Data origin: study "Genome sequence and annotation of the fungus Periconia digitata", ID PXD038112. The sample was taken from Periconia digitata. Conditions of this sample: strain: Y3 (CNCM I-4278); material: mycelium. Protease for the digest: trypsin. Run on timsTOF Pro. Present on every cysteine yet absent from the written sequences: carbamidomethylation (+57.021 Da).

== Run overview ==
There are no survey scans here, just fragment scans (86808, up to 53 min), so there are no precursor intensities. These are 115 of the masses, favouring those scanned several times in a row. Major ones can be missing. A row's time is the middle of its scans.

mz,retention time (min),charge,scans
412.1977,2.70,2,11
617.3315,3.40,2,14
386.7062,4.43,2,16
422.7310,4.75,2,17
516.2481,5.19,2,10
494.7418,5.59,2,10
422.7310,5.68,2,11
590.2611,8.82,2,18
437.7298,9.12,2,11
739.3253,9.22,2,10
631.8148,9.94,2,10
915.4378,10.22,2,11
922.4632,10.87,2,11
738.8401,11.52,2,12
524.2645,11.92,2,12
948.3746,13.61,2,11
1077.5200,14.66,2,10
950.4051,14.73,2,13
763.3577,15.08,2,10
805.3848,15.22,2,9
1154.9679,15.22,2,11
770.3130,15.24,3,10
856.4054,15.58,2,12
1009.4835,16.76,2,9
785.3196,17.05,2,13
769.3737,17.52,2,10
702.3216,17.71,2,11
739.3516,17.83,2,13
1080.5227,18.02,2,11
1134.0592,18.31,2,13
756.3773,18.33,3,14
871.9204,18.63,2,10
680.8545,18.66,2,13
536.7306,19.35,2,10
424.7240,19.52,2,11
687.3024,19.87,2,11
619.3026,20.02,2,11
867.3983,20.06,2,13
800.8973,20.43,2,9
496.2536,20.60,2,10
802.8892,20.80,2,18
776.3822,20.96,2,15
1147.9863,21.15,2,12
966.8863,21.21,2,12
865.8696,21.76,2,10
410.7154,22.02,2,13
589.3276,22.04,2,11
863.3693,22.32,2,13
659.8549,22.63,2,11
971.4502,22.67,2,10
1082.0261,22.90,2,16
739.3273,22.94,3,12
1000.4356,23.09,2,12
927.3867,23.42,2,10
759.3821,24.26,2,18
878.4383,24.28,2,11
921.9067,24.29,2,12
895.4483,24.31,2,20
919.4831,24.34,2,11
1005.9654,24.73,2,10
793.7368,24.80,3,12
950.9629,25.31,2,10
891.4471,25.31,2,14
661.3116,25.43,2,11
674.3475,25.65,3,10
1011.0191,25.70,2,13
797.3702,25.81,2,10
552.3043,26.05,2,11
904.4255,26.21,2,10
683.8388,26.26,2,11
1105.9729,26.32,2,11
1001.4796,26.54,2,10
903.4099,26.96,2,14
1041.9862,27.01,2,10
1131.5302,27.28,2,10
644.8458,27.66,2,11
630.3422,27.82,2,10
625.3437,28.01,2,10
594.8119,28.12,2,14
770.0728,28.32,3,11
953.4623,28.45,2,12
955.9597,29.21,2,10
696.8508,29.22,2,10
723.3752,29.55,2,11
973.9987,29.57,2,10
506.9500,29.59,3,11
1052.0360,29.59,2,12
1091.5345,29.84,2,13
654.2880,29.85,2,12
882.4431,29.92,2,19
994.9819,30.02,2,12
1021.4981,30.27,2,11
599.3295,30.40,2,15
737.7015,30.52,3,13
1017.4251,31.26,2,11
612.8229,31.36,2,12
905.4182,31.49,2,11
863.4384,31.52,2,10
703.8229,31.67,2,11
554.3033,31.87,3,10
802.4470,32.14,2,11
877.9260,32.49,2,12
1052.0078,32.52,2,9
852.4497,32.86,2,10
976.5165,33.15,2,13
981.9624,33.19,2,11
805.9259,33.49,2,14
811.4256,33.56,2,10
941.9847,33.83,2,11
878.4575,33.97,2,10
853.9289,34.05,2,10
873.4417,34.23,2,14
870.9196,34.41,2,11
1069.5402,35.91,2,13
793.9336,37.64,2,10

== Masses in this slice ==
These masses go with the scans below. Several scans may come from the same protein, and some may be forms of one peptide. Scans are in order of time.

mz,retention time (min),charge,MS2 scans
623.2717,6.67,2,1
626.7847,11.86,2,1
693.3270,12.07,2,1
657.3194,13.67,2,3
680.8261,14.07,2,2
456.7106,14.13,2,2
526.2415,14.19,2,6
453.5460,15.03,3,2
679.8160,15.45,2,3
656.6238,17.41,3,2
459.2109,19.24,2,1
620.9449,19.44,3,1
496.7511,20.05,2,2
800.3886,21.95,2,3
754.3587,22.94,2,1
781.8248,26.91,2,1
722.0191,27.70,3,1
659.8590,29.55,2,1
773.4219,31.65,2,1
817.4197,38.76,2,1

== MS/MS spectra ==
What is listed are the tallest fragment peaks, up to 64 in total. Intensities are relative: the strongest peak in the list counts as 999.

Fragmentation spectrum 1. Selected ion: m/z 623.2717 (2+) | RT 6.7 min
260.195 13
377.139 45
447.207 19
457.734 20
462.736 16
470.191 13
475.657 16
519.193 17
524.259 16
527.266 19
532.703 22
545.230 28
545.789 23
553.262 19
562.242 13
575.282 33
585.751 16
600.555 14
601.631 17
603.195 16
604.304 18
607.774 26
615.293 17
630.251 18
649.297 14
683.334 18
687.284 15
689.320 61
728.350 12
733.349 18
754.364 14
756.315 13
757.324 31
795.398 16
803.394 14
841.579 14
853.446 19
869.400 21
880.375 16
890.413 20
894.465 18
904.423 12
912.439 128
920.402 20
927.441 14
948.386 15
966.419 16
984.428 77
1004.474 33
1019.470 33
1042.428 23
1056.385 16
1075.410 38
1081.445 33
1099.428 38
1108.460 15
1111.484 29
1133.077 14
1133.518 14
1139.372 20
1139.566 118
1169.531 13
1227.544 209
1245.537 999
Best candidate: FNDLGHDENGK (prob. 0.85); or anything else (prob. 0.15)
Protein: Uncharacterized protein (PDIGIT_LOCUS14105, A0A9W4USZ3)
Identified fragments:
260.195 13 ?
377.139 45 b3
447.207 19 y4
457.734 20 ?
462.736 16 ?
470.191 13 ?
475.657 16 ?
519.193 17 ?
524.259 16 ?
527.266 19 ?
532.703 22 ?
545.230 28 ?
545.789 23 ?
553.262 19 ?
562.242 13 y5
575.282 33 ?
585.751 16 ?
600.555 14 ?
601.631 17 ?
603.195 16 ?
604.304 18 ?
607.774 26 ?
615.293 17 ?
630.251 18 ?
649.297 14 ?
683.334 18 ?
687.284 15 ?
689.320 61 ?
728.350 12 ?
733.349 18 ?
754.364 14 ?
756.315 13 y7
757.324 31 ?
795.398 16 ?
803.394 14 ?
841.579 14 ?
853.446 19 ?
869.400 21 y8
880.375 16 ?
890.413 20 ?
894.465 18 ?
904.423 12 ?
912.439 128 ?
920.402 20 ?
927.441 14 ?
948.386 15 ?
966.419 16 y9-H2O
984.428 77 y9
1004.474 33 ?
1019.470 33 ?
1042.428 23 b9
1056.385 16 ?
1075.410 38 ?
1081.445 33 y10-NH3
1099.428 38 b10
1108.460 15 ?
1111.484 29 ?
1133.077 14 ?
1133.518 14 ?
1139.372 20 ?
1139.566 118 ?
1169.531 13 ?
1227.544 209 ?
1245.537 999 precursor

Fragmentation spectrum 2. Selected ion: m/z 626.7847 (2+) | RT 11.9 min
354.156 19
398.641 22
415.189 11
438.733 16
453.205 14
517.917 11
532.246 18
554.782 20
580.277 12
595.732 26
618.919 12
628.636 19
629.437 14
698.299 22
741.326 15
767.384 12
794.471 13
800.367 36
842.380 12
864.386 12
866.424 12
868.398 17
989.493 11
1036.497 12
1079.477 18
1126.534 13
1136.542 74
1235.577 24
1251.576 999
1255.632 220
Best candidate: DTHVNMAVTQH (prob. 0.75); or anything else (prob. 0.25)
Protein: Uncharacterized protein (PDIGIT_LOCUS14105, A0A9W4USZ3), if the peptide is right
Identified fragments:
354.156 19 ?
398.641 22 ?
415.189 11 ?
438.733 16 ?
453.205 14 b4
517.917 11 ?
532.246 18 ?
554.782 20 ?
580.277 12 ?
595.732 26 ?
618.919 12 ?
628.636 19 ?
629.437 14 ?
698.299 22 b6
741.326 15 ?
767.384 12 ?
794.471 13 ?
800.367 36 y7
842.380 12 ?
864.386 12 ?
866.424 12 ?
868.398 17 b8
989.493 11 ?
1036.497 12 y9
1079.477 18 b10-H2O
1126.534 13 ?
1136.542 74 ?
1235.577 24 ?
1251.576 999 ?
1255.632 220 ?

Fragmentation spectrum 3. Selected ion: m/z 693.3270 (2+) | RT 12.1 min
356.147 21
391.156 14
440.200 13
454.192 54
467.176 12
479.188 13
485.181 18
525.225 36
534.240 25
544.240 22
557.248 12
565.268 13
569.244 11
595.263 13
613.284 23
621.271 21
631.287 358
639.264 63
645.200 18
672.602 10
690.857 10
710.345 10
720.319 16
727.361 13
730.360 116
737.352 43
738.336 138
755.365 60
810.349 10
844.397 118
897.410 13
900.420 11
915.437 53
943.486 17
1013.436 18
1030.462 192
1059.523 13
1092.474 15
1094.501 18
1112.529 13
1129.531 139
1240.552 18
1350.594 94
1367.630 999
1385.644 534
Best candidate: QQVDANVPEEEK (prob. 0.99)
Protein: Uncharacterized protein (PDIGIT_LOCUS14105, A0A9W4USZ3)
Identified fragments:
356.147 21 ?
391.156 14 ?
440.200 13 ?
454.192 54 b4-NH3
467.176 12 ?
479.188 13 ?
485.181 18 ?
525.225 36 b5-NH3
534.240 25 y4
544.240 22 ?
557.248 12 ?
565.268 13 y10²⁺
569.244 11 ?
595.263 13 ?
613.284 23 y5-H2O
621.271 21 ?
631.287 358 y5
639.264 63 b6-NH3
645.200 18 ?
672.602 10 ?
690.857 10 ?
710.345 10 ?
720.319 16 ?
727.361 13 ?
730.360 116 y6
737.352 43 b7-H2O
738.336 138 b7-NH3
755.365 60 b7
810.349 10 ?
844.397 118 y7
897.410 13 ?
900.420 11 ?
915.437 53 y8
943.486 17 ?
1013.436 18 y9-NH3
1030.462 192 y9
1059.523 13 ?
1092.474 15 ?
1094.501 18 ?
1112.529 13 ?
1129.531 139 y10
1240.552 18 y11-NH3
1350.594 94 ?
1367.630 999 ?
1385.644 534 precursor

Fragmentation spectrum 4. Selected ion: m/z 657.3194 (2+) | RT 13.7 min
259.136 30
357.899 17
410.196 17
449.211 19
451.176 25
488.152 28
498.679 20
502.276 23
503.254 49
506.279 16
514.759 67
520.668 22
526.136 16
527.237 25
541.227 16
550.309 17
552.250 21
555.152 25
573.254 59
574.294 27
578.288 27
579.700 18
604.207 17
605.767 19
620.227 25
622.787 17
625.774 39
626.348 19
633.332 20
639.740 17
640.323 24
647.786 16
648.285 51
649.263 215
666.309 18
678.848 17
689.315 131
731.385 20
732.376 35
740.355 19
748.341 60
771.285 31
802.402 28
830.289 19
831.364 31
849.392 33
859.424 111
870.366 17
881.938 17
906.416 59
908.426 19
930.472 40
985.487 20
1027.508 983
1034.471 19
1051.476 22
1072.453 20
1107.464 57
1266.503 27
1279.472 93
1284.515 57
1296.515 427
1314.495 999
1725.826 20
Best candidate: TGQPAGLDADAAAR (prob. 0.99)
Protein: Uncharacterized protein (PDIGIT_LOCUS14105, A0A9W4USZ3)
Identified fragments:
259.136 30 a3
357.899 17 ?
410.196 17 ?
449.211 19 ?
451.176 25 ?
488.152 28 ?
498.679 20 ?
502.276 23 ?
503.254 49 y5
506.279 16 ?
514.759 67 ?
520.668 22 ?
526.136 16 ?
527.237 25 ?
541.227 16 ?
550.309 17 ?
552.250 21 ?
555.152 25 ?
573.254 59 ?
574.294 27 y6
578.288 27 y12²⁺
579.700 18 ?
604.207 17 ?
605.767 19 ?
620.227 25 ?
622.787 17 ?
625.774 39 ?
626.348 19 ?
633.332 20 ?
639.740 17 ?
640.323 24 ?
647.786 16 ?
648.285 51 ?
649.263 215 ?
666.309 18 ?
678.848 17 ?
689.315 131 y7
731.385 20 ?
732.376 35 ?
740.355 19 b8
748.341 60 ?
771.285 31 ?
802.402 28 y8
830.289 19 ?
831.364 31 ?
849.392 33 ?
859.424 111 y9
870.366 17 ?
881.938 17 ?
906.416 59 ?
908.426 19 ?
930.472 40 y10
985.487 20 ?
1027.508 983 y11
1034.471 19 ?
1051.476 22 b12-NH3
1072.453 20 ?
1107.464 57 ?
1266.503 27 ?
1279.472 93 ?
1284.515 57 ?
1296.515 427 ?
1314.495 999 ?
1725.826 20 ?

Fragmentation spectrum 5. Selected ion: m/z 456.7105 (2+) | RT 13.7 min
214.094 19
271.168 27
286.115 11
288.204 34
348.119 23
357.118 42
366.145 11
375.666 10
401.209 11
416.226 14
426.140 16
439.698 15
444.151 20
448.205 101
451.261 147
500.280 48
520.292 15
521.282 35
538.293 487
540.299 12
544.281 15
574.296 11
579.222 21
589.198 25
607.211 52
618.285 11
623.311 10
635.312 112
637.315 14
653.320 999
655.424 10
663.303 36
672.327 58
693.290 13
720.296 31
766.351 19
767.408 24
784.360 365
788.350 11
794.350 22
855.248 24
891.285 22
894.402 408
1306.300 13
Best candidate: QMDSYIR (prob. 0.99)
Protein: Uncharacterized protein (PDIGIT_LOCUS14105, A0A9W4USZ3)
Identified fragments:
214.094 19 ?
271.168 27 ?
286.115 11 ?
288.204 34 y2
348.119 23 ?
357.118 42 b3-H2O
366.145 11 ?
375.666 10 ?
401.209 11 ?
416.226 14 ?
426.140 16 ?
439.698 15 ?
444.151 20 b4-H2O
448.205 101 precursor-NH3²⁺
451.261 147 y3
500.280 48 ?
520.292 15 ?
521.282 35 ?
538.293 487 y4
540.299 12 ?
544.281 15 ?
574.296 11 ?
579.222 21 ?
589.198 25 ?
607.211 52 b5-H2O
618.285 11 ?
623.311 10 ?
635.312 112 y5-H2O
637.315 14 ?
653.320 999 y5
655.424 10 ?
663.303 36 ?
672.327 58 ?
693.290 13 ?
720.296 31 b6-H2O
766.351 19 y6-H2O
767.408 24 ?
784.360 365 y6
788.350 11 ?
794.350 22 ?
855.248 24 ?
891.285 22 ?
894.402 408 ?
1306.300 13 ?

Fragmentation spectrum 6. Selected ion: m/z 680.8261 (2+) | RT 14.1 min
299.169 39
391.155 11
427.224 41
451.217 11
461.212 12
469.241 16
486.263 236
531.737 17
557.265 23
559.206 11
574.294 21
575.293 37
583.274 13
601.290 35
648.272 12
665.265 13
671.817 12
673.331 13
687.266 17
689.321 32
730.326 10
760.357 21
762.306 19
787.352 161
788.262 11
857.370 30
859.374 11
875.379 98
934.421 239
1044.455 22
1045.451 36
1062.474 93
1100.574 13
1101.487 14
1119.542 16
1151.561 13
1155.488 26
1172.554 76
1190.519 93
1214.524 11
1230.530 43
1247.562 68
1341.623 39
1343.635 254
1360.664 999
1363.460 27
Best candidate: IGQQFDADPQNK (prob. 0.99)
Protein: Uncharacterized protein (PDIGIT_LOCUS14105, A0A9W4USZ3)
Identified fragments:
299.169 39 b3
391.155 11 internal-QFD
427.224 41 b4
451.217 11 ?
461.212 12 internal-GQQF
469.241 16 y4-NH3
486.263 236 y4
531.737 17 y9²⁺
557.265 23 b5-NH3
559.206 11 ?
574.294 21 b5
575.293 37 ?
583.274 13 y5-H2O
601.290 35 y5
648.272 12 ?
665.265 13 ?
671.817 12 precursor-H2O²⁺
673.331 13 ?
687.266 17 ?
689.321 32 b6
730.326 10 ?
760.357 21 b7
762.306 19 ?
787.352 161 y7
788.262 11 ?
857.370 30 b8-H2O
859.374 11 ?
875.379 98 b8
934.421 239 y8
1044.455 22 y9-H2O
1045.451 36 y9-NH3
1062.474 93 y9
1100.574 13 ?
1101.487 14 ?
1119.542 16 ?
1151.561 13 ?
1155.488 26 ?
1172.554 76 ?
1190.519 93 ?
1214.524 11 b11
1230.530 43 y11-NH3
1247.562 68 y11
1341.623 39 ?
1343.635 254 ?
1360.664 999 ?
1363.460 27 ?

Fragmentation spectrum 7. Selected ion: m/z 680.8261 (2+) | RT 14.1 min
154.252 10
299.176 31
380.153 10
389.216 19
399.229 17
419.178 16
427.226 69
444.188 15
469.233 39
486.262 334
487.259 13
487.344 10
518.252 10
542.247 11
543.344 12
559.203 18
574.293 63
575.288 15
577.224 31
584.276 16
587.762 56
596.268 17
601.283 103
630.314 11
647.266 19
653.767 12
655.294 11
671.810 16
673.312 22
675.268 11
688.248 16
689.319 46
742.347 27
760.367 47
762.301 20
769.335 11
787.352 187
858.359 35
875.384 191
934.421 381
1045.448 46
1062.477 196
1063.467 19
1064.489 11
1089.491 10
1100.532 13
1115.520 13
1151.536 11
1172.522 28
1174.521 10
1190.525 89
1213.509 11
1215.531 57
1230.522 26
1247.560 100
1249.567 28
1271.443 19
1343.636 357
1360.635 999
The same precursor as scan 6 and at about the same time. The peaks in common include scan 6's b7, b8, y4, y5, y7, y8, y9 and y11.
Best candidate: IGQQFDADPQNK (prob. 0.99)
Protein: Uncharacterized protein (PDIGIT_LOCUS14105, A0A9W4USZ3)
Identified fragments:
154.252 10 ?
299.176 31 ?
380.153 10 ?
389.216 19 y3
399.229 17 a4
419.178 16 ?
427.226 69 b4
444.188 15 ?
469.233 39 y4-NH3
486.262 334 y4
487.259 13 ?
487.344 10 ?
518.252 10 ?
542.247 11 ?
543.344 12 ?
559.203 18 ?
574.293 63 b5
575.288 15 ?
577.224 31 ?
584.276 16 ?
587.762 56 ?
596.268 17 ?
601.283 103 y5
630.314 11 ?
647.266 19 ?
653.767 12 ?
655.294 11 y6-NH3
671.810 16 precursor-H2O²⁺
673.312 22 ?
675.268 11 ?
688.248 16 ?
689.319 46 b6
742.347 27 b7-H2O
760.367 47 b7
762.301 20 ?
769.335 11 y7-H2O
787.352 187 y7
858.359 35 b8-NH3
875.384 191 b8
934.421 381 y8
1045.448 46 y9-NH3
1062.477 196 y9
1063.467 19 ?
1064.489 11 ?
1089.491 10 ?
1100.532 13 ?
1115.520 13 ?
1151.536 11 ?
1172.522 28 y10-H2O
1174.521 10 ?
1190.525 89 y10
1213.509 11 ?
1215.531 57 ?
1230.522 26 y11-NH3
1247.560 100 y11
1249.567 28 ?
1271.443 19 ?
1343.636 357 ?
1360.635 999 precursor

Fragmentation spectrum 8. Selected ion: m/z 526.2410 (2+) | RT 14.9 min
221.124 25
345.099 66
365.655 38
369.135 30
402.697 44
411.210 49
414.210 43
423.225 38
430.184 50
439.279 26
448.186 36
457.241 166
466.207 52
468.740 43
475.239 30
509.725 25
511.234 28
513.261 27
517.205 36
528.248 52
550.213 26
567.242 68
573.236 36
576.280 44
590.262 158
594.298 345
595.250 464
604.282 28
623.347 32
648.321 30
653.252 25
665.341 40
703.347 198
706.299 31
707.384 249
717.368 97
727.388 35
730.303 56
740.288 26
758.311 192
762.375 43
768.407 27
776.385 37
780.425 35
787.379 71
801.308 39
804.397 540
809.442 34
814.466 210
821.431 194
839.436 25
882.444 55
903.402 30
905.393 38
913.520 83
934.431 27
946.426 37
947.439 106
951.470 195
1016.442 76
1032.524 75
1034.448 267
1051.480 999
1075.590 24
Best candidate: DDNIHYFK (prob. 0.98)
Protein: Uncharacterized protein (PDIGIT_LOCUS14105, A0A9W4USZ3)
Identified fragments:
221.124 25 ?
345.099 66 b3
365.655 38 ?
369.135 30 ?
402.697 44 ?
411.210 49 ?
414.210 43 ?
423.225 38 ?
430.184 50 ?
439.279 26 ?
448.186 36 ?
457.241 166 y3
466.207 52 ?
468.740 43 y7²⁺
475.239 30 ?
509.725 25 ?
511.234 28 ?
513.261 27 ?
517.205 36 ?
528.248 52 ?
550.213 26 ?
567.242 68 ?
573.236 36 ?
576.280 44 ?
590.262 158 ?
594.298 345 y4
595.250 464 b5
604.282 28 ?
623.347 32 ?
648.321 30 ?
653.252 25 ?
665.341 40 ?
703.347 198 ?
706.299 31 ?
707.384 249 y5
717.368 97 ?
727.388 35 ?
730.303 56 ?
740.288 26 b6-H2O
758.311 192 b6
762.375 43 ?
768.407 27 ?
776.385 37 ?
780.425 35 ?
787.379 71 ?
801.308 39 ?
804.397 540 y6-NH3
809.442 34 ?
814.466 210 ?
821.431 194 y6
839.436 25 ?
882.444 55 ?
903.402 30 ?
905.393 38 b7
913.520 83 ?
934.431 27 ?
946.426 37 ?
947.439 106 ?
951.470 195 ?
1016.442 76 ?
1032.524 75 ?
1034.448 267 ?
1051.480 999 precursor
1075.590 24 ?

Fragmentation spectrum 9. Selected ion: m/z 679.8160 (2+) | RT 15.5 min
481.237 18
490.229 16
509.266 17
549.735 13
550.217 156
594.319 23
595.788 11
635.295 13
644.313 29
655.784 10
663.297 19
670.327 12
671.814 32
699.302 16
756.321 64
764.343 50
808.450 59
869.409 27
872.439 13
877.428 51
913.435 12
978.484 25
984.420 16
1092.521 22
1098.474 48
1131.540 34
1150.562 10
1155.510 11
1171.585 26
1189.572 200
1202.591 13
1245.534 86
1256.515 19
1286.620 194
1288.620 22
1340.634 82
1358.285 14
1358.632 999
Against scan 1, this peptide measures about 113.09 Da heavier. Recurring here: that scan's y7, y8 and y9. Shifted by that mass: that scan's b3 to 490.23 (b4 here), b9 to 1155.51 (b10 here).
Best candidate: LFNDLGHDENGK (prob. 0.90)
Protein: Uncharacterized protein (PDIGIT_LOCUS14105, A0A9W4USZ3)
Identified fragments:
481.237 18 ?
490.229 16 b4
509.266 17 ?
549.735 13 y10²⁺
550.217 156 ?
594.319 23 ?
595.788 11 ?
635.295 13 ?
644.313 29 ?
655.784 10 ?
663.297 19 ?
670.327 12 ?
671.814 32 ?
699.302 16 y6
756.321 64 y7
764.343 50 ?
808.450 59 ?
869.409 27 y8
872.439 13 ?
877.428 51 ?
913.435 12 ?
978.484 25 ?
984.420 16 y9
1092.521 22 ?
1098.474 48 y10
1131.540 34 ?
1150.562 10 ?
1155.510 11 b10
1171.585 26 ?
1189.572 200 ?
1202.591 13 ?
1245.534 86 y11
1256.515 19 ?
1286.620 194 ?
1288.620 22 ?
1340.634 82 ?
1358.285 14 ?
1358.632 999 precursor

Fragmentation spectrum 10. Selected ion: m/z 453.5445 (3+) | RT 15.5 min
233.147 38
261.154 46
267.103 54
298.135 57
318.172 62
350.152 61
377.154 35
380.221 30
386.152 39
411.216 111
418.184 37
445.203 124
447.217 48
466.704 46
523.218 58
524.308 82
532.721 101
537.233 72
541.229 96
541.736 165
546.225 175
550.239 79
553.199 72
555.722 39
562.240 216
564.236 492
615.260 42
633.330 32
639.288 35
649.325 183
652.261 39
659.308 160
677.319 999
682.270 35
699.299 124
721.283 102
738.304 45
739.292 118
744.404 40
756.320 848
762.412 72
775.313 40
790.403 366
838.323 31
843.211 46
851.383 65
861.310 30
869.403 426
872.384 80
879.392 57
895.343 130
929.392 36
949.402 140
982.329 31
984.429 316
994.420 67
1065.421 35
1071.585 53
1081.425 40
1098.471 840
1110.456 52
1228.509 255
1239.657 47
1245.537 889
Same neutral mass as scan 9, in a different charge state and at about the same time. Recurring here: that scan's y6, y7, y8, y9, y10 and y11.
Best candidate: LFNDLGHDENGK (prob. 0.99)
Protein: Uncharacterized protein (PDIGIT_LOCUS14105, A0A9W4USZ3)
Identified fragments:
233.147 38 ?
261.154 46 b2
267.103 54 ?
298.135 57 ?
318.172 62 y3
350.152 61 y6²⁺
377.154 35 ?
380.221 30 ?
386.152 39 ?
411.216 111 ?
418.184 37 ?
445.203 124 ?
447.217 48 y4
466.704 46 ?
523.218 58 ?
524.308 82 ?
532.721 101 ?
537.233 72 ?
541.229 96 y10-NH3²⁺
541.736 165 ?
546.225 175 ?
550.239 79 ?
553.199 72 ?
555.722 39 ?
562.240 216 y5
564.236 492 ?
615.260 42 ?
633.330 32 ?
639.288 35 ?
649.325 183 ?
652.261 39 ?
659.308 160 ?
677.319 999 ?
682.270 35 y6-NH3
699.299 124 y6
721.283 102 ?
738.304 45 y7-H2O
739.292 118 y7-NH3
744.404 40 ?
756.320 848 y7
762.412 72 ?
775.313 40 ?
790.403 366 ?
838.323 31 ?
843.211 46 ?
851.383 65 ?
861.310 30 ?
869.403 426 y8
872.384 80 ?
879.392 57 ?
895.343 130 ?
929.392 36 ?
949.402 140 ?
982.329 31 ?
984.429 316 y9
994.420 67 ?
1065.421 35 ?
1071.585 53 ?
1081.425 40 ?
1098.471 840 y10
1110.456 52 ?
1228.509 255 y11-NH3
1239.657 47 ?
1245.537 889 y11

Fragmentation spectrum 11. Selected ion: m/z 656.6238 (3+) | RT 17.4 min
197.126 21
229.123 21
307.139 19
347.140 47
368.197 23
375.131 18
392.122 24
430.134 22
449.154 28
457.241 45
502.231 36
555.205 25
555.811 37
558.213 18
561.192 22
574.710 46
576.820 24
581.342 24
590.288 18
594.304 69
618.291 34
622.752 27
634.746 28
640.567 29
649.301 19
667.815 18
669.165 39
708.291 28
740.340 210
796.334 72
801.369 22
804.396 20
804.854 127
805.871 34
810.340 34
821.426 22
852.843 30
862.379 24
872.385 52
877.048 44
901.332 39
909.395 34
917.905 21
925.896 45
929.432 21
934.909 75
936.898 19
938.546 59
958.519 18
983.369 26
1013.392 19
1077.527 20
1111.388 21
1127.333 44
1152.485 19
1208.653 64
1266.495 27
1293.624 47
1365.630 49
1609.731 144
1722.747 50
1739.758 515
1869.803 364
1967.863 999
Compared with scan 8, this peptide measures about 916.38 Da heavier. Shared peaks include that scan's y3, y4 and y6.
Best candidate: VEMENADKDDNIHYFK (prob. 0.99)
Protein: Uncharacterized protein (PDIGIT_LOCUS14105, A0A9W4USZ3)
Identified fragments:
197.126 21 ?
229.123 21 y3²⁺
307.139 19 ?
347.140 47 ?
368.197 23 ?
375.131 18 internal-MEN
392.122 24 ?
430.134 22 ?
449.154 28 ?
457.241 45 y3
502.231 36 ?
555.205 25 ?
555.811 37 ?
558.213 18 ?
561.192 22 ?
574.710 46 ?
576.820 24 ?
581.342 24 ?
590.288 18 y9²⁺
594.304 69 y4
618.291 34 ?
622.752 27 ?
634.746 28 ?
640.567 29 ?
649.301 19 ?
667.815 18 ?
669.165 39 ?
708.291 28 ?
740.340 210 y12²⁺
796.334 72 ?
801.369 22 ?
804.396 20 y6-NH3
804.854 127 y13²⁺
805.871 34 ?
810.340 34 ?
821.426 22 y6
852.843 30 ?
862.379 24 ?
872.385 52 ?
877.048 44 ?
901.332 39 ?
909.395 34 ?
917.905 21 ?
925.896 45 y15-H2O²⁺
929.432 21 ?
934.909 75 y15²⁺
936.898 19 ?
938.546 59 ?
958.519 18 ?
983.369 26 ?
1013.392 19 ?
1077.527 20 ?
1111.388 21 ?
1127.333 44 ?
1152.485 19 ?
1208.653 64 ?
1266.495 27 ?
1293.624 47 ?
1365.630 49 y11
1609.731 144 ?
1722.747 50 y14-NH3
1739.758 515 y14
1869.803 364 ?
1967.863 999 precursor

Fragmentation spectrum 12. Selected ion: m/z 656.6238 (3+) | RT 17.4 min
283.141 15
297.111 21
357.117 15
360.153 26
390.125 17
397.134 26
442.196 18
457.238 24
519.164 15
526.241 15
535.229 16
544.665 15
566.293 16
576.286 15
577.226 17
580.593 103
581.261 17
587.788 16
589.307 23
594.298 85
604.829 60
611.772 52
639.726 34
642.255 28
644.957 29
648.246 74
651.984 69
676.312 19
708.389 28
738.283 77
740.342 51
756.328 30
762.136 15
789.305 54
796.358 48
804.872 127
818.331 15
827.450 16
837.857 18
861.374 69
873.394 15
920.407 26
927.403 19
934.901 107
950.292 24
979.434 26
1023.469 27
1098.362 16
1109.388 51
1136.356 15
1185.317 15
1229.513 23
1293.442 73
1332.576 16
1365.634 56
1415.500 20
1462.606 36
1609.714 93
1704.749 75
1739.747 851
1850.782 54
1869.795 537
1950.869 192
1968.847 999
The same precursor as scan 11 and at about the same time. Recurring here: scan 11's y3, y4, y11, y12²⁺, y13²⁺, y14 and y15²⁺.
Best candidate: VEMENADKDDNIHYFK (prob. 0.99)
Protein: Uncharacterized protein (PDIGIT_LOCUS14105, A0A9W4USZ3)
Identified fragments:
283.141 15 ?
297.111 21 ?
357.117 15 ?
360.153 26 b3
390.125 17 ?
397.134 26 ?
442.196 18 ?
457.238 24 y3
519.164 15 ?
526.241 15 y8²⁺
535.229 16 ?
544.665 15 ?
566.293 16 ?
576.286 15 y4-H2O
577.226 17 ?
580.593 103 y14³⁺
581.261 17 ?
587.788 16 ?
589.307 23 ?
594.298 85 y4
604.829 60 ?
611.772 52 ?
639.726 34 ?
642.255 28 ?
644.957 29 ?
648.246 74 ?
651.984 69 ?
676.312 19 ?
708.389 28 ?
738.283 77 ?
740.342 51 y12²⁺
756.328 30 b13²⁺
762.136 15 ?
789.305 54 b7
796.358 48 y13-NH3²⁺
804.872 127 y13²⁺
818.331 15 ?
827.450 16 ?
837.857 18 b14²⁺
861.374 69 y14-H2O²⁺
873.394 15 ?
920.407 26 ?
927.403 19 ?
934.901 107 y15²⁺
950.292 24 ?
979.434 26 ?
1023.469 27 ?
1098.362 16 ?
1109.388 51 ?
1136.356 15 ?
1185.317 15 ?
1229.513 23 ?
1293.442 73 ?
1332.576 16 ?
1365.634 56 y11
1415.500 20 ?
1462.606 36 ?
1609.714 93 ?
1704.749 75 ?
1739.747 851 y14
1850.782 54 y15-H2O
1869.795 537 ?
1950.869 192 ?
1968.847 999 ?

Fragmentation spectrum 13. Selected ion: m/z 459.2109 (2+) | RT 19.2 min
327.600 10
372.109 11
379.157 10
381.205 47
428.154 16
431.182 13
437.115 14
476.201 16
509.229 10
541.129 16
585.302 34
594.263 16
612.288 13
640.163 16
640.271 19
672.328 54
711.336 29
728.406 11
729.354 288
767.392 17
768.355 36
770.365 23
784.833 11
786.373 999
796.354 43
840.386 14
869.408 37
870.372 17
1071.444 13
Best candidate: MGGSGFSFK (prob. 0.99)
Protein: Uncharacterized protein (PDIGIT_LOCUS14105, A0A9W4USZ3)
Identified fragments:
327.600 10 ?
372.109 11 ?
379.157 10 ?
381.205 47 ?
428.154 16 ?
431.182 13 ?
437.115 14 ?
476.201 16 ?
509.229 10 ?
541.129 16 ?
585.302 34 y5
594.263 16 ?
612.288 13 ?
640.163 16 ?
640.271 19 ?
672.328 54 y6
711.336 29 y7-H2O
728.406 11 ?
729.354 288 y7
767.392 17 ?
768.355 36 y8-H2O
770.365 23 ?
784.833 11 ?
786.373 999 y8
796.354 43 ?
840.386 14 ?
869.408 37 ?
870.372 17 ?
1071.444 13 ?

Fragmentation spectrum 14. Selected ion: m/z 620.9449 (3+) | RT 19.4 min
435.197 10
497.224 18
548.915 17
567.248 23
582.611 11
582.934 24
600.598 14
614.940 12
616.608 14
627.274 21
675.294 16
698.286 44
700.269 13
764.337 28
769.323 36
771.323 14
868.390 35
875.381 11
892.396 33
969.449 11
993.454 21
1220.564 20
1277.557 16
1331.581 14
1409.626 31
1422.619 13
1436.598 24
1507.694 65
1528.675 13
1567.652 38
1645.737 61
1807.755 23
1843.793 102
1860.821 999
Best candidate: DTHVNMAVTQHDSMFK (prob. 0.99)
Protein: Uncharacterized protein (PDIGIT_LOCUS14105, A0A9W4USZ3)
Identified fragments:
435.197 10 b4-H2O
497.224 18 y8²⁺
548.915 17 ?
567.248 23 b5
582.611 11 ?
582.934 24 ?
600.598 14 ?
614.940 12 precursor-H2O³⁺
616.608 14 ?
627.274 21 y5
675.294 16 b12²⁺
698.286 44 b6
700.269 13 ?
764.337 28 y6
769.323 36 b7
771.323 14 ?
868.390 35 b8
875.381 11 ?
892.396 33 y7
969.449 11 b9
993.454 21 y8
1220.564 20 ?
1277.557 16 y11-NH3
1331.581 14 b12-H2O
1409.626 31 ?
1422.619 13 ?
1436.598 24 b13
1507.694 65 y13
1528.675 13 ?
1567.652 38 b14
1645.737 61 ?
1807.755 23 ?
1843.793 102 ?
1860.821 999 precursor

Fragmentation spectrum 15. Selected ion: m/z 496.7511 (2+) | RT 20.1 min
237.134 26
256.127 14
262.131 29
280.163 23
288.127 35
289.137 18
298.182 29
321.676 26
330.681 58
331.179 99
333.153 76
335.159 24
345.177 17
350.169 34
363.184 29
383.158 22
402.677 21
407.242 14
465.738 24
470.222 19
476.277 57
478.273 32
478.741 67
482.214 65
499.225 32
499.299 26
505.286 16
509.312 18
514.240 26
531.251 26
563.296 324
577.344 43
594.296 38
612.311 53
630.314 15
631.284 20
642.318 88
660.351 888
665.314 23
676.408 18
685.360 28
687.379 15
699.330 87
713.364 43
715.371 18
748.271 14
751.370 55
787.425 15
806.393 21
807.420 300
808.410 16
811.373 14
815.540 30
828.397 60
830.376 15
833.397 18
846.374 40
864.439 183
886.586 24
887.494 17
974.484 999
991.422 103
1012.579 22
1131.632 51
Best candidate: QGFPSITDK (prob. 0.99)
Protein: Uncharacterized protein (PDIGIT_LOCUS14105, A0A9W4USZ3)
Identified fragments:
237.134 26 ?
256.127 14 ?
262.131 29 ?
280.163 23 ?
288.127 35 ?
289.137 18 ?
298.182 29 ?
321.676 26 y6-H2O²⁺
330.681 58 y6²⁺
331.179 99 ?
333.153 76 b3
335.159 24 ?
345.177 17 y3-H2O
350.169 34 ?
363.184 29 y3
383.158 22 ?
402.677 21 ?
407.242 14 ?
465.738 24 ?
470.222 19 ?
476.277 57 ?
478.273 32 ?
478.741 67 ?
482.214 65 ?
499.225 32 b5-H2O
499.299 26 ?
505.286 16 ?
509.312 18 ?
514.240 26 ?
531.251 26 ?
563.296 324 y5
577.344 43 ?
594.296 38 ?
612.311 53 b6-H2O
630.314 15 b6
631.284 20 ?
642.318 88 ?
660.351 888 y6
665.314 23 ?
676.408 18 ?
685.360 28 ?
687.379 15 ?
699.330 87 ?
713.364 43 b7-H2O
715.371 18 ?
748.271 14 ?
751.370 55 ?
787.425 15 ?
806.393 21 ?
807.420 300 y7
808.410 16 ?
811.373 14 ?
815.540 30 ?
828.397 60 ?
830.376 15 ?
833.397 18 ?
846.374 40 ?
864.439 183 y8
886.586 24 ?
887.494 17 ?
974.484 999 ?
991.422 103 ?
1012.579 22 ?
1131.632 51 ?

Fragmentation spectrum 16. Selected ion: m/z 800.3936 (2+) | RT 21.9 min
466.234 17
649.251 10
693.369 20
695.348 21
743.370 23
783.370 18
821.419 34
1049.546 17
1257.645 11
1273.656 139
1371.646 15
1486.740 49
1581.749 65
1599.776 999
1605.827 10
Best candidate: NPDPQNIQNIYQR (prob. 0.90)
Protein: Uncharacterized protein (PDIGIT_LOCUS14105, A0A9W4USZ3)
Identified fragments:
466.234 17 y3
649.251 10 b6-NH3
693.369 20 y5
695.348 21 ?
743.370 23 y12²⁺
783.370 18 ?
821.419 34 y6
1049.546 17 ?
1257.645 11 ?
1273.656 139 y10
1371.646 15 y11-NH3
1486.740 49 ?
1581.749 65 ?
1599.776 999 precursor
1605.827 10 ?

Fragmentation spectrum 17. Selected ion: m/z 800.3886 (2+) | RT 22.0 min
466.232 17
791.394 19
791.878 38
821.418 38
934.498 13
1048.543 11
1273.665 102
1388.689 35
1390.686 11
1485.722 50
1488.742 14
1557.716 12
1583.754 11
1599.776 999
The same precursor as scan 16 and at about the same time. Recurring here: that scan's y3, y6 and y10.
Best candidate: NPDPQNIQNIYQR (prob. 0.99)
Protein: Uncharacterized protein (PDIGIT_LOCUS14105, A0A9W4USZ3)
Identified fragments:
466.232 17 y3
791.394 19 precursor-H2O²⁺
791.878 38 precursor-NH3²⁺
821.418 38 y6
934.498 13 y7
1048.543 11 y8
1273.665 102 y10
1388.689 35 y11
1390.686 11 ?
1485.722 50 y12
1488.742 14 ?
1557.716 12 ?
1583.754 11 ?
1599.776 999 precursor

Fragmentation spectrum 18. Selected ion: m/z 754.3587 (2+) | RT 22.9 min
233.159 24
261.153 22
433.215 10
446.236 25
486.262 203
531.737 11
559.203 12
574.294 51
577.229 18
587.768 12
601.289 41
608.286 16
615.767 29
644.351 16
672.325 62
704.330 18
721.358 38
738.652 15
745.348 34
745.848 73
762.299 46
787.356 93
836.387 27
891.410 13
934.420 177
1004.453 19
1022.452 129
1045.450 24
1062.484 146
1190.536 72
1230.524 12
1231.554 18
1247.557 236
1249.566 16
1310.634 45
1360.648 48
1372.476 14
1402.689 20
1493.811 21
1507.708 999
Relative to scan 6, this peptide measures about 147.07 Da heavier. Shared peaks include that scan's y4, y5, y7, y8, y9 and y9²⁺. Shifted by that mass: that scan's b3 to 446.24 (b4 here), b4 to 574.29 (b5 here), b5 to 721.36 (b6 here), b6 to 836.39 (b7 here), b8 to 1022.45 (b9 here).
Best candidate: FIGQQFDADPQNK (prob. 0.99)
Protein: Uncharacterized protein (PDIGIT_LOCUS14105, A0A9W4USZ3)
Identified fragments:
233.159 24 a2
261.153 22 y2
433.215 10 ?
446.236 25 b4
486.262 203 y4
531.737 11 y9²⁺
559.203 12 ?
574.294 51 b5
577.229 18 ?
587.768 12 ?
601.289 41 y5
608.286 16 ?
615.767 29 y11-NH3²⁺
644.351 16 ?
672.325 62 y6
704.330 18 b6-NH3
721.358 38 b6
738.652 15 ?
745.348 34 precursor-H2O²⁺
745.848 73 precursor-NH3²⁺
762.299 46 ?
787.356 93 y7
836.387 27 b7
891.410 13 ?
934.420 177 y8
1004.453 19 ?
1022.452 129 b9
1045.450 24 y9-NH3
1062.484 146 y9
1190.536 72 y10
1230.524 12 b11-NH3
1231.554 18 ?
1247.557 236 b11
1249.566 16 ?
1310.634 45 ?
1360.648 48 y12
1372.476 14 ?
1402.689 20 ?
1493.811 21 ?
1507.708 999 precursor

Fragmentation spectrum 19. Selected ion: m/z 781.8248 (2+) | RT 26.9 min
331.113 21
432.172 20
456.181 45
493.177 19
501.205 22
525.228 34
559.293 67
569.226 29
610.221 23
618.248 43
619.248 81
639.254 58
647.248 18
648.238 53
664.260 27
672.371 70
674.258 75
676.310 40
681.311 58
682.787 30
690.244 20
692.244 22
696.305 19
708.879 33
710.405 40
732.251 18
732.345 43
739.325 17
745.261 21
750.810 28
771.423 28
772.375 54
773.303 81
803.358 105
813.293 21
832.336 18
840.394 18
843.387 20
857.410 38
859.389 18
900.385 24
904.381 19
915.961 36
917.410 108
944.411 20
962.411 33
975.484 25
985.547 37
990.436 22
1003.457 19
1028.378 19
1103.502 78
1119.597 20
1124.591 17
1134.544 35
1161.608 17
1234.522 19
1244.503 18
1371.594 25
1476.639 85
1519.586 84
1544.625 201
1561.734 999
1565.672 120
Best candidate: SNEEWNALYDQGH (prob. 0.99)
Protein: Uncharacterized protein (PDIGIT_LOCUS14105, A0A9W4USZ3)
Identified fragments:
331.113 21 ?
432.172 20 ?
456.181 45 y4
493.177 19 ?
501.205 22 ?
525.228 34 ?
559.293 67 ?
569.226 29 ?
610.221 23 ?
618.248 43 ?
619.248 81 y5
639.254 58 ?
647.248 18 ?
648.238 53 ?
664.260 27 ?
672.371 70 ?
674.258 75 ?
676.310 40 ?
681.311 58 ?
682.787 30 ?
690.244 20 ?
692.244 22 ?
696.305 19 ?
708.879 33 ?
710.405 40 ?
732.251 18 ?
732.345 43 y6
739.325 17 ?
745.261 21 ?
750.810 28 ?
771.423 28 ?
772.375 54 ?
773.303 81 precursor-NH3²⁺
803.358 105 y7
813.293 21 ?
832.336 18 ?
840.394 18 ?
843.387 20 ?
857.410 38 ?
859.389 18 ?
900.385 24 y8-NH3
904.381 19 ?
915.961 36 ?
917.410 108 y8
944.411 20 b8
962.411 33 ?
975.484 25 ?
985.547 37 ?
990.436 22 ?
1003.457 19 ?
1028.378 19 ?
1103.502 78 y9
1119.597 20 ?
1124.591 17 ?
1134.544 35 ?
1161.608 17 ?
1234.522 19 ?
1244.503 18 ?
1371.594 25 ?
1476.639 85 ?
1519.586 84 ?
1544.625 201 ?
1561.734 999 ?
1565.672 120 ?

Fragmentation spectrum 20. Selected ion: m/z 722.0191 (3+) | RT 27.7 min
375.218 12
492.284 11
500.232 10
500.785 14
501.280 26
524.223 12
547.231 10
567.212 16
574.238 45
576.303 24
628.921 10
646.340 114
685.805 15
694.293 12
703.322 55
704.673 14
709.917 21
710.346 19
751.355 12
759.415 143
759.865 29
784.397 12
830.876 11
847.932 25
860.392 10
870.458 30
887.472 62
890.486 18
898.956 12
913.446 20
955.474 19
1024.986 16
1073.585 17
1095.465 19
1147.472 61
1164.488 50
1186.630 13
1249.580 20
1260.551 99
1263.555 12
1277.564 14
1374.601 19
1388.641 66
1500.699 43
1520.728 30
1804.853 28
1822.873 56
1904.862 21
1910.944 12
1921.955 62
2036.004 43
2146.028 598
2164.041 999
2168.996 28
Best candidate: QNVQGAHQDDALQLAEADLK (prob. 0.99)
Protein: Uncharacterized protein (PDIGIT_LOCUS14105, A0A9W4USZ3)
Identified fragments:
375.218 12 y3
492.284 11 ?
500.232 10 ?
500.785 14 y9²⁺
501.280 26 ?
524.223 12 ?
547.231 10 b10²⁺
567.212 16 ?
574.238 45 b11-NH3²⁺
576.303 24 ?
628.921 10 ?
646.340 114 y6
685.805 15 ?
694.293 12 ?
703.322 55 b13²⁺
704.673 14 ?
709.917 21 ?
710.346 19 ?
751.355 12 b14-NH3²⁺
759.415 143 y7
759.865 29 b14²⁺
784.397 12 ?
830.876 11 ?
847.932 25 y16²⁺
860.392 10 ?
870.458 30 y8-NH3
887.472 62 y8
890.486 18 ?
898.956 12 ?
913.446 20 ?
955.474 19 ?
1024.986 16 ?
1073.585 17 ?
1095.465 19 ?
1147.472 61 b11-NH3
1164.488 50 b11
1186.630 13 y11
1249.580 20 a12
1260.551 99 b12-NH3
1263.555 12 ?
1277.564 14 b12
1374.601 19 ?
1388.641 66 b13-NH3
1500.699 43 b14-H2O
1520.728 30 ?
1804.853 28 y17-H2O
1822.873 56 y17
1904.862 21 b18
1910.944 12 ?
1921.955 62 y18
2036.004 43 y19
2146.028 598 ?
2164.041 999 precursor
2168.996 28 ?

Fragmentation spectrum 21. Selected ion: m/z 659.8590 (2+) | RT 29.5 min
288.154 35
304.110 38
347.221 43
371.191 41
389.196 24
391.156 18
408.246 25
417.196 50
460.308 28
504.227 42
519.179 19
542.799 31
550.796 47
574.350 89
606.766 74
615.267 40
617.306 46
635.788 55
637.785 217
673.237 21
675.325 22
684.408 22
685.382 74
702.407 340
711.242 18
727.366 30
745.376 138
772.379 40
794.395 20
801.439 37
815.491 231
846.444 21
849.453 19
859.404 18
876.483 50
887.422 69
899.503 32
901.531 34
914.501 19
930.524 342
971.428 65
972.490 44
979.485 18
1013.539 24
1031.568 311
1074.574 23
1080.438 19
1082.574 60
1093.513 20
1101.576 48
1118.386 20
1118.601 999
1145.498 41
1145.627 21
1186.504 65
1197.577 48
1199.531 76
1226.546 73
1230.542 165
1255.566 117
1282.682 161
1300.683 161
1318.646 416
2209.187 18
Best candidate: SISTDIQNLSIK (prob. 0.99)
Protein: Uncharacterized protein (PDIGIT_LOCUS14105, A0A9W4USZ3)
Identified fragments:
288.154 35 b3
304.110 38 internal-STD
347.221 43 y3
371.191 41 b4-H2O
389.196 24 b4
391.156 18 ?
408.246 25 y7²⁺
417.196 50 internal-ISTD
460.308 28 y4
504.227 42 b5
519.179 19 ?
542.799 31 ?
550.796 47 y10-H2O²⁺
574.350 89 y5
606.766 74 ?
615.267 40 ?
617.306 46 b6
635.788 55 ?
637.785 217 ?
673.237 21 ?
675.325 22 ?
684.408 22 y6-H2O
685.382 74 y6-NH3
702.407 340 y6
711.242 18 ?
727.366 30 b7-H2O
745.376 138 b7
772.379 40 ?
794.395 20 ?
801.439 37 ?
815.491 231 y7
846.444 21 ?
849.453 19 ?
859.404 18 b8
876.483 50 ?
887.422 69 ?
899.503 32 ?
901.531 34 ?
914.501 19 ?
930.524 342 y8
971.428 65 ?
972.490 44 b9
979.485 18 ?
1013.539 24 y9-H2O
1031.568 311 y9
1074.574 23 ?
1080.438 19 ?
1082.574 60 ?
1093.513 20 ?
1101.576 48 y10-NH3
1118.386 20 ?
1118.601 999 y10
1145.498 41 ?
1145.627 21 ?
1186.504 65 ?
1197.577 48 ?
1199.531 76 ?
1226.546 73 ?
1230.542 165 ?
1255.566 117 ?
1282.682 161 ?
1300.683 161 ?
1318.646 416 ?
2209.187 18 ?

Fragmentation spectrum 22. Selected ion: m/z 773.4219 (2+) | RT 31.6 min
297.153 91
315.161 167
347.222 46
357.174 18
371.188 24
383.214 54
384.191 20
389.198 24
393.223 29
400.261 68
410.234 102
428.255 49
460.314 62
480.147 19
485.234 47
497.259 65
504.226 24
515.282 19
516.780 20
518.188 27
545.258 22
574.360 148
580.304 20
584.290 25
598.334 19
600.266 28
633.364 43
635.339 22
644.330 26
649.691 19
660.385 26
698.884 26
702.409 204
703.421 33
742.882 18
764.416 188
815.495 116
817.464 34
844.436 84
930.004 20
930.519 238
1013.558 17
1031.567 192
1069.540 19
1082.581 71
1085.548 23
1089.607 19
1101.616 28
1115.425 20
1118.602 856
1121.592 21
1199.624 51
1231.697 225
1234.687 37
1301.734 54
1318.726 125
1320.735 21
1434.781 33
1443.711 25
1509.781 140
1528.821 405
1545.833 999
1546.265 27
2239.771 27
Against scan 21, the neutral mass is about 227.13 Da heavier. Shared peaks include scan 21's y3, y4, y5, y6, y7, y8, y9 and y10. Shifted by that mass: scan 21's b3 to 515.28 (b5 here), b6 to 844.44 (b8 here), b9 to 1199.62 (b11 here).
Best candidate: INSISTDIQNLSIK (prob. 0.99)
Protein: Uncharacterized protein (PDIGIT_LOCUS14105, A0A9W4USZ3)
Identified fragments:
297.153 91 b3-H2O
315.161 167 b3
347.222 46 y3
357.174 18 internal-DIQ
371.188 24 ?
383.214 54 ?
384.191 20 ?
389.198 24 ?
393.223 29 ?
400.261 68 ?
410.234 102 b4-H2O
428.255 49 b4
460.314 62 y4
480.147 19 ?
485.234 47 ?
497.259 65 ?
504.226 24 ?
515.282 19 b5
516.780 20 ?
518.188 27 ?
545.258 22 ?
574.360 148 y5
580.304 20 ?
584.290 25 ?
598.334 19 ?
600.266 28 ?
633.364 43 ?
635.339 22 ?
644.330 26 ?
649.691 19 ?
660.385 26 ?
698.884 26 ?
702.409 204 y6
703.421 33 ?
742.882 18 ?
764.416 188 precursor-H2O²⁺
815.495 116 y7
817.464 34 ?
844.436 84 b8
930.004 20 ?
930.519 238 y8
1013.558 17 y9-H2O
1031.567 192 y9
1069.540 19 ?
1082.581 71 ?
1085.548 23 ?
1089.607 19 ?
1101.616 28 ?
1115.425 20 ?
1118.602 856 y10
1121.592 21 ?
1199.624 51 b11
1231.697 225 y11
1234.687 37 ?
1301.734 54 ?
1318.726 125 y12
1320.735 21 ?
1434.781 33 ?
1443.711 25 ?
1509.781 140 ?
1528.821 405 ?
1545.833 999 ?
1546.265 27 ?
2239.771 27 ?

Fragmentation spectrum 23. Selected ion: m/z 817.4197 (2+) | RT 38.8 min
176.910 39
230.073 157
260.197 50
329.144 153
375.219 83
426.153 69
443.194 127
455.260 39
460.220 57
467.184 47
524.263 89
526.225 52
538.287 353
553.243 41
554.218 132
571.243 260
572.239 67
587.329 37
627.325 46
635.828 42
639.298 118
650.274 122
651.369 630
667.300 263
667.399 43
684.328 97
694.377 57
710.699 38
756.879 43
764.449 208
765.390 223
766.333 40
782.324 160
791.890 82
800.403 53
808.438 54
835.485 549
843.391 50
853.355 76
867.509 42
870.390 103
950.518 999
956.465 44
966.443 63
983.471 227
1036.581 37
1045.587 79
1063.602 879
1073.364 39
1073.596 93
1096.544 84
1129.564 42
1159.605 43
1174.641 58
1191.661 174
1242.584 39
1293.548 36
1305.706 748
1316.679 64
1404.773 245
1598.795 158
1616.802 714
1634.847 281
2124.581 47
Best candidate: DNVNQLDALLYDIK (prob. 0.99)
Protein: Uncharacterized protein (PDIGIT_LOCUS14105, A0A9W4USZ3)
Identified fragments:
176.910 39 ?
230.073 157 b2
260.197 50 y2
329.144 153 b3
375.219 83 y3
426.153 69 ?
443.194 127 b4
455.260 39 internal-VNQL
460.220 57 ?
467.184 47 ?
524.263 89 ?
526.225 52 ?
538.287 353 y4
553.243 41 b5-H2O
554.218 132 b5-NH3
571.243 260 b5
572.239 67 ?
587.329 37 y10-H2O²⁺
627.325 46 ?
635.828 42 ?
639.298 118 ?
650.274 122 ?
651.369 630 y5
667.300 263 b6-NH3
667.399 43 ?
684.328 97 b6
694.377 57 y12-NH3²⁺
710.699 38 ?
756.879 43 ?
764.449 208 y6
765.390 223 ?
766.333 40 ?
782.324 160 b7-NH3
791.890 82 ?
800.403 53 ?
808.438 54 ?
835.485 549 y7
843.391 50 ?
853.355 76 b8-NH3
867.509 42 ?
870.390 103 b8
950.518 999 y8
956.465 44 ?
966.443 63 b9-NH3
983.471 227 b9
1036.581 37 ?
1045.587 79 y9-H2O
1063.602 879 y9
1073.364 39 ?
1073.596 93 ?
1096.544 84 b10
1129.564 42 ?
1159.605 43 ?
1174.641 58 y10-NH3
1191.661 174 y10
1242.584 39 b11-NH3
1293.548 36 ?
1305.706 748 y11
1316.679 64 ?
1404.773 245 y12
1598.795 158 ?
1616.802 714 ?
1634.847 281 ?
2124.581 47 ?

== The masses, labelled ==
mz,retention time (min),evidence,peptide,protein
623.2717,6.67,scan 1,FNDLGHDENGK,Uncharacterized protein (A0A9W4USZ3)
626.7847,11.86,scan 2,DTHVNMAVTQH (uncertain),"Uncharacterized protein (A0A9W4USZ3), if the peptide is right"
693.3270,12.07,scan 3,QQVDANVPEEEK,Uncharacterized protein (A0A9W4USZ3)
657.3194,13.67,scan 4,TGQPAGLDADAAAR,Uncharacterized protein (A0A9W4USZ3)
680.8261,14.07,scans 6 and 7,IGQQFDADPQNK,Uncharacterized protein (A0A9W4USZ3)
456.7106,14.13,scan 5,QMDSYIR,Uncharacterized protein (A0A9W4USZ3)
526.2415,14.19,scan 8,DDNIHYFK,Uncharacterized protein (A0A9W4USZ3)
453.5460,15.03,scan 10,LFNDLGHDENGK,Uncharacterized protein (A0A9W4USZ3)
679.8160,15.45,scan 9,LFNDLGHDENGK,Uncharacterized protein (A0A9W4USZ3)
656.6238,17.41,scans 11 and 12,VEMENADKDDNIHYFK,Uncharacterized protein (A0A9W4USZ3)
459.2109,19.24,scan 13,MGGSGFSFK,Uncharacterized protein (A0A9W4USZ3)
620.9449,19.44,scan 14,DTHVNMAVTQHDSMFK,Uncharacterized protein (A0A9W4USZ3)
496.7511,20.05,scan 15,QGFPSITDK,Uncharacterized protein (A0A9W4USZ3)
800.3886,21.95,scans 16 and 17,NPDPQNIQNIYQR,Uncharacterized protein (A0A9W4USZ3)
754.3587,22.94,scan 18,FIGQQFDADPQNK,Uncharacterized protein (A0A9W4USZ3)
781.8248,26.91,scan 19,SNEEWNALYDQGH,Uncharacterized protein (A0A9W4USZ3)
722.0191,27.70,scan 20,QNVQGAHQDDALQLAEADLK,Uncharacterized protein (A0A9W4USZ3)
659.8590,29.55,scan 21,SISTDIQNLSIK,Uncharacterized protein (A0A9W4USZ3)
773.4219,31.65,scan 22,INSISTDIQNLSIK,Uncharacterized protein (A0A9W4USZ3)
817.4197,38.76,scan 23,DNVNQLDALLYDIK,Uncharacterized protein (A0A9W4USZ3)

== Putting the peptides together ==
- Scans 1, 3, 4, 5, 6, 7, 8, 9, 10, 11, 12, 13, 14, 15, 16, 17, 18, 19, 20, 21, 22 and 23: 18 peptides of Uncharacterized protein (PDIGIT_LOCUS14105, A0A9W4USZ3). These scans cover residues 250-263, 267-278, 348-367, 405-411, 425-437, 457-469, 478-489, 591-599, 606-644, 679-692, 705-717 and 742-757 of its 900 residues. Scan 2 may belong here too.